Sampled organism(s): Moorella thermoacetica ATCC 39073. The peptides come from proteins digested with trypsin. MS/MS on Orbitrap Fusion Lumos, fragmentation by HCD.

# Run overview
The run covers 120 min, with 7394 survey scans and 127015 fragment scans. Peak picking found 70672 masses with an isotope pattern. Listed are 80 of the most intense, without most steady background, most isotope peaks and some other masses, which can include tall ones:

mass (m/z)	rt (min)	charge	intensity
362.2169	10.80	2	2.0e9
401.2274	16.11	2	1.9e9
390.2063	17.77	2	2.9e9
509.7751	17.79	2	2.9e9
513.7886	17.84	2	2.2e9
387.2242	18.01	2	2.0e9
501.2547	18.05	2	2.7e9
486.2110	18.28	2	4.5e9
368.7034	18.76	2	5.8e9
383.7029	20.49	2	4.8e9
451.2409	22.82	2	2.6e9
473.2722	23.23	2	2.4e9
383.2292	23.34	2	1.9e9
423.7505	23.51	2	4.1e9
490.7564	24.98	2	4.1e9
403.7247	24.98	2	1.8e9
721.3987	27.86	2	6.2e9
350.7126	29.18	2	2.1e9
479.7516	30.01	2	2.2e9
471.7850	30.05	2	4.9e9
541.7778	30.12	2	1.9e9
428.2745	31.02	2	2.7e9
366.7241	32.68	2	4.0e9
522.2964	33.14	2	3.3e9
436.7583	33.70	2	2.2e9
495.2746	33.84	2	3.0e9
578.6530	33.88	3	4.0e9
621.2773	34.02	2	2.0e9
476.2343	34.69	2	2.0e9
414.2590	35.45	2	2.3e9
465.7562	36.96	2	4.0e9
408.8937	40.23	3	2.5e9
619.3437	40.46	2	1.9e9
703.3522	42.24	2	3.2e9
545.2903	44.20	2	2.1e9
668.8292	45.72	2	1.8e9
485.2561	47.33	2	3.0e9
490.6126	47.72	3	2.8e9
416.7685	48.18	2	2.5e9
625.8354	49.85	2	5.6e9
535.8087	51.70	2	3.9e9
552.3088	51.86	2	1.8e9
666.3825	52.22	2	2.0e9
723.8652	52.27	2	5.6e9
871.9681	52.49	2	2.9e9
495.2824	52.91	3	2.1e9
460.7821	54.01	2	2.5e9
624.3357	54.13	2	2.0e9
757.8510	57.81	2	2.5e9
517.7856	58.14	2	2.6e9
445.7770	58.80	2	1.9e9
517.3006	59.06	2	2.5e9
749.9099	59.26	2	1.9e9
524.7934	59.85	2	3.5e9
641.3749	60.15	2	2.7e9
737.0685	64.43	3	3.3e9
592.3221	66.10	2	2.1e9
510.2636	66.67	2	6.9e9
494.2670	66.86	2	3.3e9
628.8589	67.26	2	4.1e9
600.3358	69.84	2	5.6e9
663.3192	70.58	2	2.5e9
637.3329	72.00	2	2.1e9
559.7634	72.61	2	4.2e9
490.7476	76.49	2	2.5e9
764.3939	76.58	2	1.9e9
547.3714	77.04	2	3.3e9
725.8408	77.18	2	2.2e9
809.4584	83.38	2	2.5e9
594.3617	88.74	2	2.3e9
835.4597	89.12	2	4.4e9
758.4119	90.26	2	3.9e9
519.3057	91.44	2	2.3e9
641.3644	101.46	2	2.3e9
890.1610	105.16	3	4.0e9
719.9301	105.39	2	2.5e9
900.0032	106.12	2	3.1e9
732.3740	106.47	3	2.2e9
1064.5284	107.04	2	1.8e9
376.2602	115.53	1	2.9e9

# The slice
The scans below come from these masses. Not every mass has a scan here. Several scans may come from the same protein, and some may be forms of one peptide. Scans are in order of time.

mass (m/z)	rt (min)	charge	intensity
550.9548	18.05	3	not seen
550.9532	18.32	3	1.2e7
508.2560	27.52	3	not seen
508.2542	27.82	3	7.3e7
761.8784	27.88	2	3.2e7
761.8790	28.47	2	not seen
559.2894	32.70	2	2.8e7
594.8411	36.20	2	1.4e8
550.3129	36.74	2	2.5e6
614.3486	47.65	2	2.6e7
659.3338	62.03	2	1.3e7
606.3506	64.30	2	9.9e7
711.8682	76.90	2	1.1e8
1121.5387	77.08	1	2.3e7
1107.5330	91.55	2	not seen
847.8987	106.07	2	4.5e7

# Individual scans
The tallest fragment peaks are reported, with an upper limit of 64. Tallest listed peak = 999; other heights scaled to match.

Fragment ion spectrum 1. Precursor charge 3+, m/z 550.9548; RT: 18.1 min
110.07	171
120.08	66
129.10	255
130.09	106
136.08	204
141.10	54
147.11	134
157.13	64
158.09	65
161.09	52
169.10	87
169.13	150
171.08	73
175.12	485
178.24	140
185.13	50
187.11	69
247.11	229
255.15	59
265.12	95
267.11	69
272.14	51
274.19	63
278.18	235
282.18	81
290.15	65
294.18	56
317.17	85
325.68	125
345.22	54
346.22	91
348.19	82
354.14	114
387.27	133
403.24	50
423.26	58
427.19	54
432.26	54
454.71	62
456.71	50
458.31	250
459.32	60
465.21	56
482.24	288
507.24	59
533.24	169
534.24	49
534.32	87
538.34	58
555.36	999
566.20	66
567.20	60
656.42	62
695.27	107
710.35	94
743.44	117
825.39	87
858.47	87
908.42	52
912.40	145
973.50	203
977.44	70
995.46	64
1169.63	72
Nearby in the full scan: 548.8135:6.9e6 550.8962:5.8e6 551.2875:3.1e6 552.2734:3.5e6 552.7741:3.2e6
Fragment assignments:
110.07  imm(H)
141.10  PA-CO internal
157.13  AL-CO internal
158.09  y1-NH3
169.10  PA internal
175.12  y1
185.13  AL internal
267.11  EH internal
274.19  y2
278.18  y5++
282.18  PAL internal
290.15  b5++
387.27  y3
427.19  PVDD internal
454.71  b8++
458.31  y4
465.21  b4-NH3
482.24  b4
538.34  y5-NH3
555.36  y5
656.42  y6
743.44  y7
858.47  y8
908.42  b8
973.50  y9
977.44  b9-H2O
995.46  b9
1169.63  y11
Peptide: KSEHPVDDSTPALVR (confidence 99%)
Protein: NAD(P)-dependent iron-only hydrogenase catalytic subunit (Moth_1717, Q2RHS0)

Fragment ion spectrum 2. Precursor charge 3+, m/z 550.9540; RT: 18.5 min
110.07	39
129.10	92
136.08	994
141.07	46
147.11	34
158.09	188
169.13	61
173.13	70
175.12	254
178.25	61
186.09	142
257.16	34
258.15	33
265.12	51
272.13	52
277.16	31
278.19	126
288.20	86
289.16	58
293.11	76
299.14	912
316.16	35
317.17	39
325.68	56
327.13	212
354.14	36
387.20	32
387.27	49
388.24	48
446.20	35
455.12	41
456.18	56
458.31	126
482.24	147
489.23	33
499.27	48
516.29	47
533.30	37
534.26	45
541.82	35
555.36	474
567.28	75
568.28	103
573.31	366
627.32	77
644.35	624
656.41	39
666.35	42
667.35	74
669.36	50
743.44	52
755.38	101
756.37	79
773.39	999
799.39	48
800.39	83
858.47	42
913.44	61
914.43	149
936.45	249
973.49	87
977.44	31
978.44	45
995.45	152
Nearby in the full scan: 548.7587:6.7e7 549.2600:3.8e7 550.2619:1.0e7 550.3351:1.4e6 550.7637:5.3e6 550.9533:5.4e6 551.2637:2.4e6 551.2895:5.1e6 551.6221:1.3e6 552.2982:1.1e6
The same precursor as scan 1 and at about the same time. Recurring here: that scan's y3, y4, y5, y5++, y6, y7, y8 and y9.
Fragment assignments:
110.07  imm(H)
158.09  y1-NH3
175.12  y1
257.16  y2-NH3
278.19  y5++
354.14  SEH internal
387.27  y3
446.20  b8-NH3++
458.31  y4
482.24  b4
489.23  b9-H2O++
555.36  y5
656.41  y6
743.44  y7
858.47  y8
973.49  y9
977.44  b9-H2O
995.45  b9
Peptide: KSEHPVDDSTPALVR (confidence 99%)
Protein: NAD(P)-dependent iron-only hydrogenase catalytic subunit (Moth_1717, Q2RHS0)
Another precursor seems to contribute: YYEAGQVNR [z=2] - y2 289.16, b2 327.13, b3 456.18, y4 516.29, y5 573.31, y6 644.35, y7 773.39, y8 936.45

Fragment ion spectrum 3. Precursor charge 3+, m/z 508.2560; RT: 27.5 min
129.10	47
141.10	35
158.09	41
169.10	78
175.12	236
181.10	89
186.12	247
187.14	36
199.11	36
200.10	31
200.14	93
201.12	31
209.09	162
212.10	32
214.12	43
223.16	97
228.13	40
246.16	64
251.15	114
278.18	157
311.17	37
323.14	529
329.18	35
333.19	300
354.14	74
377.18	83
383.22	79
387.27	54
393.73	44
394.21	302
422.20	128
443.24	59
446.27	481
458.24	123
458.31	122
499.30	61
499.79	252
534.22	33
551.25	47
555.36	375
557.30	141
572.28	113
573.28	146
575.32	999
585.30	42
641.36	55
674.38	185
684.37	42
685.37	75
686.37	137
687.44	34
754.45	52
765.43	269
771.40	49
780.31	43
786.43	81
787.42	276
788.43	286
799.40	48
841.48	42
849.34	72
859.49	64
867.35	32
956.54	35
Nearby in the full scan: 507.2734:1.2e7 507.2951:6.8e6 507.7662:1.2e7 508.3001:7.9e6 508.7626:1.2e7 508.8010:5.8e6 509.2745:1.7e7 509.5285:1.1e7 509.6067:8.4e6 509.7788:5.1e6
Relative to scan 2, the neutral mass is about 128.09 Da lighter. Shared peaks include that scan's y1, y3, y4, y5 and y5++. Shifted by that mass: that scan's b4 to 354.14 (b3 here), b9 to 867.35 (b8 here).
Fragment assignments:
158.09  y1-NH3
175.12  y1
278.18  y5++
354.14  b3
387.27  y3
458.31  y4
555.36  y5
780.31  b7
849.34  b8-H2O
867.35  b8
Peptide: SEHPVDDSTPALVR (confidence 90%)
Protein: NAD(P)-dependent iron-only hydrogenase catalytic subunit (Moth_1717, Q2RHS0)
Another precursor seems to contribute: EPNVELSAR [z=2] - y2 246.16, y3 333.19, y4 446.27, y5 575.32, y6 674.38, y7 788.43

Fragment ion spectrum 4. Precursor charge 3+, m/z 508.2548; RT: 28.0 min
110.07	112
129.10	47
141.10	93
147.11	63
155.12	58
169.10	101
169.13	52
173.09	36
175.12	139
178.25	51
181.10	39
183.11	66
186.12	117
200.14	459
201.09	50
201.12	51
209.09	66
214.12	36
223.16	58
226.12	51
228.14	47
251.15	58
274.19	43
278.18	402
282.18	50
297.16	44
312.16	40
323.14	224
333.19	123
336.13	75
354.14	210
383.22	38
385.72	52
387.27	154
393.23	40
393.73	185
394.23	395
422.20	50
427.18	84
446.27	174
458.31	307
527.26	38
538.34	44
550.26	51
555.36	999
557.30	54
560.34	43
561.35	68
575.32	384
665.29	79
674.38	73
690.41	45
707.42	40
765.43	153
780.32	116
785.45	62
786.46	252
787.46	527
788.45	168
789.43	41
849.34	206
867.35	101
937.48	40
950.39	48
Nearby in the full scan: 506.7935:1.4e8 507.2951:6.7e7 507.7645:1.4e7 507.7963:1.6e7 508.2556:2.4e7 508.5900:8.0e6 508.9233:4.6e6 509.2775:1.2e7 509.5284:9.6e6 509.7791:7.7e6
The same precursor as scan 3 and at about the same time. Recurring here: that scan's b3, b7, b8, y1, y3, y4, y5 and y5++.
Fragment assignments:
110.07  imm(H)
175.12  y1
274.19  y2
278.18  y5++
282.18  PAL internal
312.16  PVD internal
336.13  b3-H2O
354.14  b3
387.27  y3
427.18  PVDD internal
458.31  y4
538.34  y5-NH3
550.26  b5
555.36  y5
665.29  b6
780.32  b7
849.34  b8-H2O
867.35  b8
950.39  b9-H2O
Peptide: SEHPVDDSTPALVR (confidence 99%)
Protein: NAD(P)-dependent iron-only hydrogenase catalytic subunit (Moth_1717, Q2RHS0)

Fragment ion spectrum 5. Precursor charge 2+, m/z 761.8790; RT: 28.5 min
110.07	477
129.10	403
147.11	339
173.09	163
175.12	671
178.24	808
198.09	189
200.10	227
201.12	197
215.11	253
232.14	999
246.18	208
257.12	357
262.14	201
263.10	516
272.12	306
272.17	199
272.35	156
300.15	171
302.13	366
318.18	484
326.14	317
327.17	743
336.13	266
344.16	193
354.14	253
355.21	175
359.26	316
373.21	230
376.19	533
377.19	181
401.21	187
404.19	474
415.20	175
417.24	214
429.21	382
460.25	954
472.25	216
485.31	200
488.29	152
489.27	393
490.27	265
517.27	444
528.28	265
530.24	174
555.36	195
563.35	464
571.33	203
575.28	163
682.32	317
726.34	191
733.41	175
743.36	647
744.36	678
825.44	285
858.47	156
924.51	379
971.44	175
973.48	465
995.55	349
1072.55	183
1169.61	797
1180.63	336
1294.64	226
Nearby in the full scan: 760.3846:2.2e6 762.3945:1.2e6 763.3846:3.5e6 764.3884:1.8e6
The same neutral mass as scan 4, at another charge and at about the same time. The peaks in common include scan 4's b3, y1 and y5.
Fragment assignments:
110.07  imm(H)
175.12  y1
326.14  a3
336.13  b3-H2O
354.14  b3
555.36  y5
858.47  y8
973.48  y9
1072.55  y10
1169.61  y11
Peptide: SEHPVDDSTPALVR (confidence 90%)
Protein: NAD(P)-dependent iron-only hydrogenase catalytic subunit (Moth_1717, Q2RHS0)

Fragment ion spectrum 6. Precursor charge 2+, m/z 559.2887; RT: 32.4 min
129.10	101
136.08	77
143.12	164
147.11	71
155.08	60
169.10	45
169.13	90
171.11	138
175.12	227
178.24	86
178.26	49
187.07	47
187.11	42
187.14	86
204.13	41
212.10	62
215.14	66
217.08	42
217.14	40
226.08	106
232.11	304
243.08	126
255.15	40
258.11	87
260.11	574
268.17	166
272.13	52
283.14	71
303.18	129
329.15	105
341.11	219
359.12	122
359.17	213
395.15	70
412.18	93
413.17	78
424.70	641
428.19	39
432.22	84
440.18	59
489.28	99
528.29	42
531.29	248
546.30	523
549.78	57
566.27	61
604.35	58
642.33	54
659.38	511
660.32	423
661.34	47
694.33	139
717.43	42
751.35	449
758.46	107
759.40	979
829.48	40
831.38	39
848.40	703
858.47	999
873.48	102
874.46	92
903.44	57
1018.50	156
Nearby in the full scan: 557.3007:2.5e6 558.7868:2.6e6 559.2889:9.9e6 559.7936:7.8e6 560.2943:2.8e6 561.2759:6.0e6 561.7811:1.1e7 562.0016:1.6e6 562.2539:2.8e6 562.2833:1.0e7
Fragment assignments:
175.12  y1
232.11  a2
258.11  EGA internal
260.11  b2
303.18  y3
359.17  b3
432.22  y4
531.29  y5
759.40  y7
858.47  y8
1018.50  y9
Peptide: VC(+57.02)VVEVEGAR (confidence 99%)
Protein: NAD(P)-dependent iron-only hydrogenase catalytic subunit (Moth_1717, Q2RHS0)

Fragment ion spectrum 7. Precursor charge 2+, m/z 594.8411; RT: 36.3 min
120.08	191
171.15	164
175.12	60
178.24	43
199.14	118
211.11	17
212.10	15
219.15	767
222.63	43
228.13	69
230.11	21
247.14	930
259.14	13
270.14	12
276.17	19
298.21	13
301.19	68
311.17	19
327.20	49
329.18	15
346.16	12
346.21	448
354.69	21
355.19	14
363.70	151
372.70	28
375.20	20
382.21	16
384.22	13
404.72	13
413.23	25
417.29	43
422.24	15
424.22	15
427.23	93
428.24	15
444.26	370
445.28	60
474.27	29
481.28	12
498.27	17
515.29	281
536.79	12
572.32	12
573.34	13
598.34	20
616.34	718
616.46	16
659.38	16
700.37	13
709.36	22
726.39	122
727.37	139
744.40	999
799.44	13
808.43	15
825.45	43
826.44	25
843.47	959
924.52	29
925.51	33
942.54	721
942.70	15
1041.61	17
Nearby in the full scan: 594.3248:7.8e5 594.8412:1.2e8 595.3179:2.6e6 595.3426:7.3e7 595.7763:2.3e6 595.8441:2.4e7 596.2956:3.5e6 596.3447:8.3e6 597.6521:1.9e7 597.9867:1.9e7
Fragment assignments:
120.08  imm(F)
171.15  VV-CO internal
175.12  y1
199.14  VV internal
212.10  QT-H2O internal
219.15  a2
228.13  VQ internal
230.11  QT internal
247.14  b2
259.14  y2-NH3
270.14  TAP internal
276.17  y2
298.21  VVV internal
311.17  VQT-H2O internal
327.20  VVQ internal
329.18  VQT internal
346.21  b3
363.70  y7-H2O++
372.70  y7++
413.23  y8-H2O++
417.29  a4
422.24  y8++
427.23  y4-NH3
444.26  y4
445.28  b4
498.27  y5-NH3
515.29  y5
573.34  b5
598.34  y6-H2O
616.34  y6
726.39  y7-H2O
727.37  y7-NH3
744.40  y7
825.45  b8-NH3
826.44  y8-NH3
843.47  y8
924.52  y9-H2O
925.51  y9-NH3
942.54  y9
1041.61  y10
Peptide: FVVVQTAPATR (confidence 99%)
Protein: NAD(P)-dependent iron-only hydrogenase catalytic subunit (Moth_1717, Q2RHS0)

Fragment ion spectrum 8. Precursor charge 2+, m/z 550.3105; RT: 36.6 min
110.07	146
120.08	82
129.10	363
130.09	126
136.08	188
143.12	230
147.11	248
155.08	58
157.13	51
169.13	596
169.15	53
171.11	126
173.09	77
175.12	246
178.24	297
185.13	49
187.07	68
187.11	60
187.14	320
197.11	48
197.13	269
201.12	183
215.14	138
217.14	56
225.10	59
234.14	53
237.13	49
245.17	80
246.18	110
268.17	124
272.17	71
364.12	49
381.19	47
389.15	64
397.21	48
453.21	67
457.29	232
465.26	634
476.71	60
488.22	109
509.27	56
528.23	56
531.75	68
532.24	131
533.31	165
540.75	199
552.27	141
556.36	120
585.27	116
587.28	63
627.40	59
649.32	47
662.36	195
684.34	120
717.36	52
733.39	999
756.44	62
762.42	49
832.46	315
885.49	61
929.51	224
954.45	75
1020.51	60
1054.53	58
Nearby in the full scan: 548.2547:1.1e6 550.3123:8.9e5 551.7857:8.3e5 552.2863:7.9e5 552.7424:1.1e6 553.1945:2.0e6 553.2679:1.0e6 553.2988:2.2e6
Fragment assignments:
129.10  y1-H2O
130.09  y1-NH3
143.12  a2
147.11  y1
171.11  b2
246.18  y2
268.17  b3
389.15  AEGM internal
397.21  PVAE internal
465.26  y9++
533.31  y5
585.27  PVAEGM internal
662.36  y6
733.39  y7
832.46  y8
929.51  y9
Peptide: VAPVAEGMVVK (confidence 99%)
Protein: NAD(P)-dependent iron-only hydrogenase catalytic subunit (Moth_1717, Q2RHS0)

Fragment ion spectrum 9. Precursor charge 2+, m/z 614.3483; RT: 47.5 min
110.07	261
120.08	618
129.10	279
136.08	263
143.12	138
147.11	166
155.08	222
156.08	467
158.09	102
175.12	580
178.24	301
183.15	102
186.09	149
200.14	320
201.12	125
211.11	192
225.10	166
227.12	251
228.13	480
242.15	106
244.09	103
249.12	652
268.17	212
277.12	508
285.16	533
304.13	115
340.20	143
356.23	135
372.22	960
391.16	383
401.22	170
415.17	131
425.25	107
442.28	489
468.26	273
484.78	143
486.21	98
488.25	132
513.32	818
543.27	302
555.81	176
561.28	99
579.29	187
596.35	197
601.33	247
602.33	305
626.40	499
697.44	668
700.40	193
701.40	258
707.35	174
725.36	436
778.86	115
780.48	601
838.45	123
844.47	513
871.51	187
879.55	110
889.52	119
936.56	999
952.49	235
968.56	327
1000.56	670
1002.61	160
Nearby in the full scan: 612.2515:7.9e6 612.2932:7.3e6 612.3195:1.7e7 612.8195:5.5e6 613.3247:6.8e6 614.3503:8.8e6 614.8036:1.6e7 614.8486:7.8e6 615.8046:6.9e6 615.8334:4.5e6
Fragment assignments:
158.09  y1-NH3
175.12  y1
200.14  a2
211.11  b2-NH3
228.13  b2
268.17  PLG internal
285.16  b3
304.13  GVM(+15.99) internal
425.25  y4-NH3
442.28  y4
513.32  y5
626.40  y6
697.44  y7
780.48  y8-CH4SO
844.47  y8
936.56  y10-CH4SO
1000.56  y10
Peptide: VQGVM(+15.99)AIAPLGR (confidence 99%)
Protein: NAD(P)-dependent iron-only hydrogenase catalytic subunit (Moth_1717, Q2RHS0)
Another precursor seems to contribute: EEPGLVISPER [z=2] - y3 401.22, y4 488.25, y5 601.33, y6 700.40

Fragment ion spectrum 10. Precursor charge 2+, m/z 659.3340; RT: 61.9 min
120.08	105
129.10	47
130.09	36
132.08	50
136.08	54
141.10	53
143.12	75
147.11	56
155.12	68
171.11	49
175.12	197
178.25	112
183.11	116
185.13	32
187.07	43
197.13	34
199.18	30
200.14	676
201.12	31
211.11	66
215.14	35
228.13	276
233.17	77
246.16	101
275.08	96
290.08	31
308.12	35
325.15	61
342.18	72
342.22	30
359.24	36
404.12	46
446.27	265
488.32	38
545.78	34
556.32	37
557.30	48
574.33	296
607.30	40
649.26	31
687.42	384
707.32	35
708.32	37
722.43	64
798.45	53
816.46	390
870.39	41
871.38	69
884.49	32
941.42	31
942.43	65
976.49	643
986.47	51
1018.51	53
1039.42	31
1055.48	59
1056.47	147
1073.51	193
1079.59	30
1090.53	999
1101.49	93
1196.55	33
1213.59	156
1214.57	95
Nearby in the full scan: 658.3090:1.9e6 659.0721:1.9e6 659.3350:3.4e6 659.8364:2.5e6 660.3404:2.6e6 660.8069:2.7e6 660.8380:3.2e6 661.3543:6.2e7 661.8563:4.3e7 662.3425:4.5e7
Fragment assignments:
175.12  y1
183.11  SL-H2O internal
185.13  LA internal
200.14  a2
201.12  SL internal
211.11  b2-NH3
228.13  b2
246.16  y2
275.08  NC(+57.02) internal
290.08  C(+57.02)E internal
325.15  b3-NH3
342.18  b3
359.24  y3
404.12  NC(+57.02)E internal
446.27  y4
556.32  y5-H2O
557.30  y5-NH3
574.33  y5
687.42  y6
798.45  y7-H2O
816.46  y7
941.42  b8-H2O
976.49  y8
1055.48  b9-NH3
1073.51  y9-NH3
1090.53  y9
Peptide: NLNC(+57.02)ELQSLAR (confidence 99%)
Protein: NAD(P)-dependent iron-only hydrogenase catalytic subunit (Moth_1717, Q2RHS0)

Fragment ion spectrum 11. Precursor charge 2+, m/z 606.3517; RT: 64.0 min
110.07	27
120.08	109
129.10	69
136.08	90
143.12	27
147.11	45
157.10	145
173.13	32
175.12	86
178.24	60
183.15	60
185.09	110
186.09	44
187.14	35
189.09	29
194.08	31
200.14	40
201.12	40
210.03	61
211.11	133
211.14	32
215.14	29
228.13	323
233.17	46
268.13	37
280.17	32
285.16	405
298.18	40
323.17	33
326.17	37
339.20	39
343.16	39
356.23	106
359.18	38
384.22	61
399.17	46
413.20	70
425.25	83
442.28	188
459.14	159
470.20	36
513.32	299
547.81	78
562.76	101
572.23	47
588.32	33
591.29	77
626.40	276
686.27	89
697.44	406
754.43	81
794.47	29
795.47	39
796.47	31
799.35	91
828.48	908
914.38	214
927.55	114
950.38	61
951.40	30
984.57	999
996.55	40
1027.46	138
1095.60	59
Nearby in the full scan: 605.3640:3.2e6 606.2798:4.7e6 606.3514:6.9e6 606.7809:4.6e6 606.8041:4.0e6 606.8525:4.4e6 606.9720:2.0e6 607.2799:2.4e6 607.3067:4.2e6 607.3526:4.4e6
Against scan 9, the neutral mass is about 15.99 Da lighter. Recurring here: scan 9's b2, b3, y1, y4, y5, y6 and y7. Shifted by that mass: scan 9's y8 to 828.48, y10 to 984.57.
Fragment assignments:
129.10  GV-CO internal
157.10  GV internal
175.12  y1
183.15  PL-CO internal
186.09  QG internal
200.14  a2
211.11  b2-NH3
211.14  PL internal
228.13  b2
268.13  b3-NH3
285.16  b3
339.20  APLG internal
356.23  a4
359.18  GVMA internal
384.22  b4
425.25  y4-NH3
442.28  y4
513.32  y5
626.40  y6
697.44  y7
828.48  y8
927.55  y9
984.57  y10
1095.60  y11-NH3
Peptide: VQGVMAIAPLGR (confidence 99%)
Protein: NAD(P)-dependent iron-only hydrogenase catalytic subunit (Moth_1717, Q2RHS0)

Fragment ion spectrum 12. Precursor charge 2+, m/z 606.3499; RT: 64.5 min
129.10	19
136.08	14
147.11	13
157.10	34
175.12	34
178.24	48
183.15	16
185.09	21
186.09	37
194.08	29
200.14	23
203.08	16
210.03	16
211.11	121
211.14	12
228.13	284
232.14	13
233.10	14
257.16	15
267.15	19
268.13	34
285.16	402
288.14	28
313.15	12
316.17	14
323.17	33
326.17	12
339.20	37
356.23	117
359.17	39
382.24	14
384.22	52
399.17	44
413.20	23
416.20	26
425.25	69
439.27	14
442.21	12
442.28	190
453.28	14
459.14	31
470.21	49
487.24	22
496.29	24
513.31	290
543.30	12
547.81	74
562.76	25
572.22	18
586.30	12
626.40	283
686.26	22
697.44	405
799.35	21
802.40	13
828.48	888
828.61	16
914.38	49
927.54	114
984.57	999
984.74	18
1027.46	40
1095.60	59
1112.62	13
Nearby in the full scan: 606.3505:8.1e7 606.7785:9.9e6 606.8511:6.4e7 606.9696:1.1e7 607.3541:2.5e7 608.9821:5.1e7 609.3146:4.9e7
The same precursor as scan 11 and at about the same time. The peaks in common include that scan's y1, y4, y5, y6, y7, y8, y9 and y10.
Fragment assignments:
129.10  GV-CO internal
157.10  GV internal
175.12  y1
183.15  PL-CO internal
186.09  QG internal
200.14  a2
203.08  MA internal
211.11  b2-NH3
211.14  PL internal
228.13  b2
232.14  y2
257.16  a3
267.15  b3-H2O
268.13  b3-NH3
285.16  b3
288.14  GVM internal
316.17  MAI internal
339.20  APLG internal
356.23  a4
359.17  GVMA internal
384.22  b4
416.20  QGVM internal
425.25  y4-NH3
442.28  y4
496.29  y5-NH3
513.31  y5
586.30  b6
626.40  y6
697.44  y7
828.48  y8
927.54  y9
984.57  y10
1095.60  y11-NH3
1112.62  y11
Peptide: VQGVMAIAPLGR (confidence 99%)
Protein: NAD(P)-dependent iron-only hydrogenase catalytic subunit (Moth_1717, Q2RHS0)

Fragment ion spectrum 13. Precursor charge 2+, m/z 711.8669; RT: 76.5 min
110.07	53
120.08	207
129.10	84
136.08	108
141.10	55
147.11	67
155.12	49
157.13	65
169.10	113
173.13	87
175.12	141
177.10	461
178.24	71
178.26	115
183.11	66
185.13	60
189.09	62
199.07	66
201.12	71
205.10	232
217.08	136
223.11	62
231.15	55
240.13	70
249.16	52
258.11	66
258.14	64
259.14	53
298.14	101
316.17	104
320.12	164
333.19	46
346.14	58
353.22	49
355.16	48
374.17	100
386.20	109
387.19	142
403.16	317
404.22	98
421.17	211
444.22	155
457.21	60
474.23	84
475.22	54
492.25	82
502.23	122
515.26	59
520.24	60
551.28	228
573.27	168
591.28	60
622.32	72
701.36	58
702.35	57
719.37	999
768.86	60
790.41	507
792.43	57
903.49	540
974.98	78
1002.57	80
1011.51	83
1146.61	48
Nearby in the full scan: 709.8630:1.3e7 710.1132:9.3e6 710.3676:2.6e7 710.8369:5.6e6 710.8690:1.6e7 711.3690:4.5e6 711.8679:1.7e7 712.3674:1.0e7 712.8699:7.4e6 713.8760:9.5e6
Fragment assignments:
120.08  imm(F)
129.10  y1-H2O
141.10  AP-CO internal
147.11  y1
157.13  IA-CO internal
169.10  AP internal
173.13  TV-CO internal
177.10  a2
183.11  TV-H2O internal
185.13  IA internal
189.09  DT-CO internal
199.07  DT-H2O internal
201.12  TV internal
205.10  b2
217.08  DT internal
240.13  APA internal
258.11  QE internal
258.14  y2-H2O
316.17  PAF internal
320.12  b3
353.22  IAPA internal
386.20  y3-H2O
387.19  y3-NH3
403.16  b4-H2O
404.22  y3
421.17  b4
444.22  PAFQ internal
492.25  a5
502.23  b5-H2O
520.24  b5
551.28  y4
573.27  PAFQE internal
622.32  y5
701.36  y6-H2O
702.35  y6-NH3
719.37  y6
790.41  y7
903.49  y8
1002.57  y9
Peptide: GFDTVIAPAFQEK (confidence 99%)
Protein: NAD(P)-dependent iron-only hydrogenase catalytic subunit (Moth_1717, Q2RHS0)

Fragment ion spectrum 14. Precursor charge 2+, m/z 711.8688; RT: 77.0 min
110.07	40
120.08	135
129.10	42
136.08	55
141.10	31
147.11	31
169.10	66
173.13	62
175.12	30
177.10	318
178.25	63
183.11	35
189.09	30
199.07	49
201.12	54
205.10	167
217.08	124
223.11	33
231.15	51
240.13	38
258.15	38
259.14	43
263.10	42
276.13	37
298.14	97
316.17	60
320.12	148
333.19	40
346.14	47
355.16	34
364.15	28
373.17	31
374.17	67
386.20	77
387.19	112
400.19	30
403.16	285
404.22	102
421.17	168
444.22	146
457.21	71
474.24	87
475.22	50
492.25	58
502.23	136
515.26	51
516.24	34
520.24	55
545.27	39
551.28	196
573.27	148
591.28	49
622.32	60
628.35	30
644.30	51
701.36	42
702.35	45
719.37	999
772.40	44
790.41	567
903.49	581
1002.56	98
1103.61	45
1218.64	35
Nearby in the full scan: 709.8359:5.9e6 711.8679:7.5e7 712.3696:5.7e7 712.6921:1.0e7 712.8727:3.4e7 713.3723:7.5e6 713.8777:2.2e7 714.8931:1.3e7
Same precursor as scan 13 and at about the same time. Shared peaks include that scan's y1, y3, y4, y5, y6, y7, y8 and y9.
Fragment assignments:
120.08  imm(F)
129.10  y1-H2O
141.10  AP-CO internal
147.11  y1
169.10  AP internal
173.13  TV-CO internal
177.10  a2
183.11  TV-H2O internal
189.09  DT-CO internal
199.07  DT-H2O internal
201.12  TV internal
205.10  b2
217.08  DT internal
240.13  APA internal
258.15  y2-H2O
263.10  FD internal
276.13  FQ internal
316.17  PAF internal
320.12  b3
346.14  FDT-H2O internal
364.15  FDT internal
386.20  y3-H2O
387.19  y3-NH3
403.16  b4-H2O
404.22  y3
421.17  b4
444.22  PAFQ internal
492.25  a5
502.23  b5-H2O
520.24  b5
551.28  y4
573.27  PAFQE internal
622.32  y5
701.36  y6-H2O
702.35  y6-NH3
719.37  y6
772.40  y7-H2O
790.41  y7
903.49  y8
1002.56  y9
1103.61  y10
1218.64  y11
Peptide: GFDTVIAPAFQEK (confidence 99%)
Protein: NAD(P)-dependent iron-only hydrogenase catalytic subunit (Moth_1717, Q2RHS0)

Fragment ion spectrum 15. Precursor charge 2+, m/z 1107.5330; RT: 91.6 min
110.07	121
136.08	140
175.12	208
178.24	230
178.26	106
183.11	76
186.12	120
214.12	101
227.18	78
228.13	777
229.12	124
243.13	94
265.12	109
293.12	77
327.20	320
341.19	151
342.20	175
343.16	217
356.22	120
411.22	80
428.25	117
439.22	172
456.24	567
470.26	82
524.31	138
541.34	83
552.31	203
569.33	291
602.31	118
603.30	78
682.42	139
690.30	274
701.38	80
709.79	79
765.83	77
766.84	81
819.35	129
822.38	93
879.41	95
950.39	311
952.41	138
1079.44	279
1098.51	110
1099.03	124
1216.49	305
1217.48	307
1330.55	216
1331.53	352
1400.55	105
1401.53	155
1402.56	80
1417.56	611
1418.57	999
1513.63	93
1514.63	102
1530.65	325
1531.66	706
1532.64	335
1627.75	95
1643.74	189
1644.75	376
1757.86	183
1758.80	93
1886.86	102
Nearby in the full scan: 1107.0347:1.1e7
Fragment assignments:
110.07  imm(H)
175.12  y1
228.13  b2
327.20  b3
342.20  VEL internal
343.16  NVE internal
356.22  ELL internal
428.25  a4
439.22  b4-NH3
456.24  b4
552.31  b5-NH3
569.33  b5
682.42  b6
766.84  y13++
952.41  y8
1099.03  parent-NH3++
1402.56  y12-NH3
1627.75  y14-H2O
Peptide: LNVELLLSNHEMECPTCIR (confidence 75%)
Protein: NAD(P)-dependent iron-only hydrogenase catalytic subunit (Moth_1717, Q2RHS0), if the peptide is right

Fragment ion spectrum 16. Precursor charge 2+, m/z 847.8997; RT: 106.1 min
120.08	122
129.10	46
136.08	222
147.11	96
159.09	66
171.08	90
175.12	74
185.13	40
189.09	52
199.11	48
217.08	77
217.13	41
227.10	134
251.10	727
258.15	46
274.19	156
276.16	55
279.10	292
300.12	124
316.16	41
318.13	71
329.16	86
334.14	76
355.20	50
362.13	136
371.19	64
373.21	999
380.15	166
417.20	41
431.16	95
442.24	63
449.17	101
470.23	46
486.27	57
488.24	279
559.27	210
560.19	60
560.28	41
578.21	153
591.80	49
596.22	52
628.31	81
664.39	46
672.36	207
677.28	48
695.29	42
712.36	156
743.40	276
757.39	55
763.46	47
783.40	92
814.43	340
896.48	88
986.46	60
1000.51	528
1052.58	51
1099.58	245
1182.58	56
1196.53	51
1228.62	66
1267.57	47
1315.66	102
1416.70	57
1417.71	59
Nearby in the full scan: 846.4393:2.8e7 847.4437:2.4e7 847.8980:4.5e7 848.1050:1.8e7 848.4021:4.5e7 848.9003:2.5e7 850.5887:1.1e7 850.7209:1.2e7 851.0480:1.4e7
Fragment assignments:
129.10  y1-H2O
136.08  imm(Y)
147.11  y1
159.09  imm(W)
171.08  TS-H2O internal
185.13  AL internal
189.09  TS internal
199.11  PE-CO internal
217.08  SE internal
227.10  PE internal
251.10  a2
258.15  y2-H2O
276.16  y2
279.10  b2
300.12  TSE-H2O internal
318.13  TSE internal
329.16  WAA internal
355.20  y3-H2O
362.13  b3-H2O
371.19  ALAD internal
373.21  y3
380.15  b3
417.20  TSEV internal
449.17  b4-H2O
470.23  y4-H2O
488.24  y4
559.27  y5
578.21  b5-H2O
596.22  b5
672.36  y6
677.28  b6-H2O
695.29  b6
743.40  y7
814.43  y8
1000.51  y9
1099.58  y10
1228.62  y11
1315.66  y12
1416.70  y13
1417.71  y13 iso1
Peptide: DYTSEVWAALADPEK (confidence 99%)
Protein: NAD(P)-dependent iron-only hydrogenase catalytic subunit (Moth_1717, Q2RHS0)

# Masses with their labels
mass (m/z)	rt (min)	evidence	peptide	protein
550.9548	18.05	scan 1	KSEHPVDDSTPALVR	NAD(P)-dependent iron-only hydrogenase catalytic subunit (Q2RHS0)
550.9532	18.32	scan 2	KSEHPVDDSTPALVR	NAD(P)-dependent iron-only hydrogenase catalytic subunit (Q2RHS0)
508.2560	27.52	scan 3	SEHPVDDSTPALVR	NAD(P)-dependent iron-only hydrogenase catalytic subunit (Q2RHS0)
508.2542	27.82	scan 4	SEHPVDDSTPALVR	NAD(P)-dependent iron-only hydrogenase catalytic subunit (Q2RHS0)
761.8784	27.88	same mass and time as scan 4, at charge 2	SEHPVDDSTPALVR	NAD(P)-dependent iron-only hydrogenase catalytic subunit (Q2RHS0)
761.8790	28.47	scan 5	SEHPVDDSTPALVR	NAD(P)-dependent iron-only hydrogenase catalytic subunit (Q2RHS0)
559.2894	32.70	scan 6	VC(+57.02)VVEVEGAR	NAD(P)-dependent iron-only hydrogenase catalytic subunit (Q2RHS0)
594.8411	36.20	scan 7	FVVVQTAPATR	NAD(P)-dependent iron-only hydrogenase catalytic subunit (Q2RHS0)
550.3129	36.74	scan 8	VAPVAEGMVVK	NAD(P)-dependent iron-only hydrogenase catalytic subunit (Q2RHS0)
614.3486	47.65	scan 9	VQGVM(+15.99)AIAPLGR	NAD(P)-dependent iron-only hydrogenase catalytic subunit (Q2RHS0)
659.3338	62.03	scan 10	NLNC(+57.02)ELQSLAR	NAD(P)-dependent iron-only hydrogenase catalytic subunit (Q2RHS0)
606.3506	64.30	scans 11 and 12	VQGVMAIAPLGR	NAD(P)-dependent iron-only hydrogenase catalytic subunit (Q2RHS0)
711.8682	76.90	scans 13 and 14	GFDTVIAPAFQEK	NAD(P)-dependent iron-only hydrogenase catalytic subunit (Q2RHS0)
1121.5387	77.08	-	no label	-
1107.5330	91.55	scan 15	LNVELLLSNHEMECPTCIR (uncertain)	NAD(P)-dependent iron-only hydrogenase catalytic subunit (Q2RHS0), if the peptide is right
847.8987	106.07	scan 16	DYTSEVWAALADPEK	NAD(P)-dependent iron-only hydrogenase catalytic subunit (Q2RHS0)

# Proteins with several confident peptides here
- Scans 1, 2, 3, 4, 5, 6, 7, 8, 9, 10, 11, 12, 13, 14 and 16: 9 peptides of NAD(P)-dependent iron-only hydrogenase catalytic subunit (Moth_1717, Q2RHS0). These scans cover residues 49-58, 65-75, 106-116, 129-143, 161-185 and 210-235 of its 573 residues. Scan 15 may belong here too.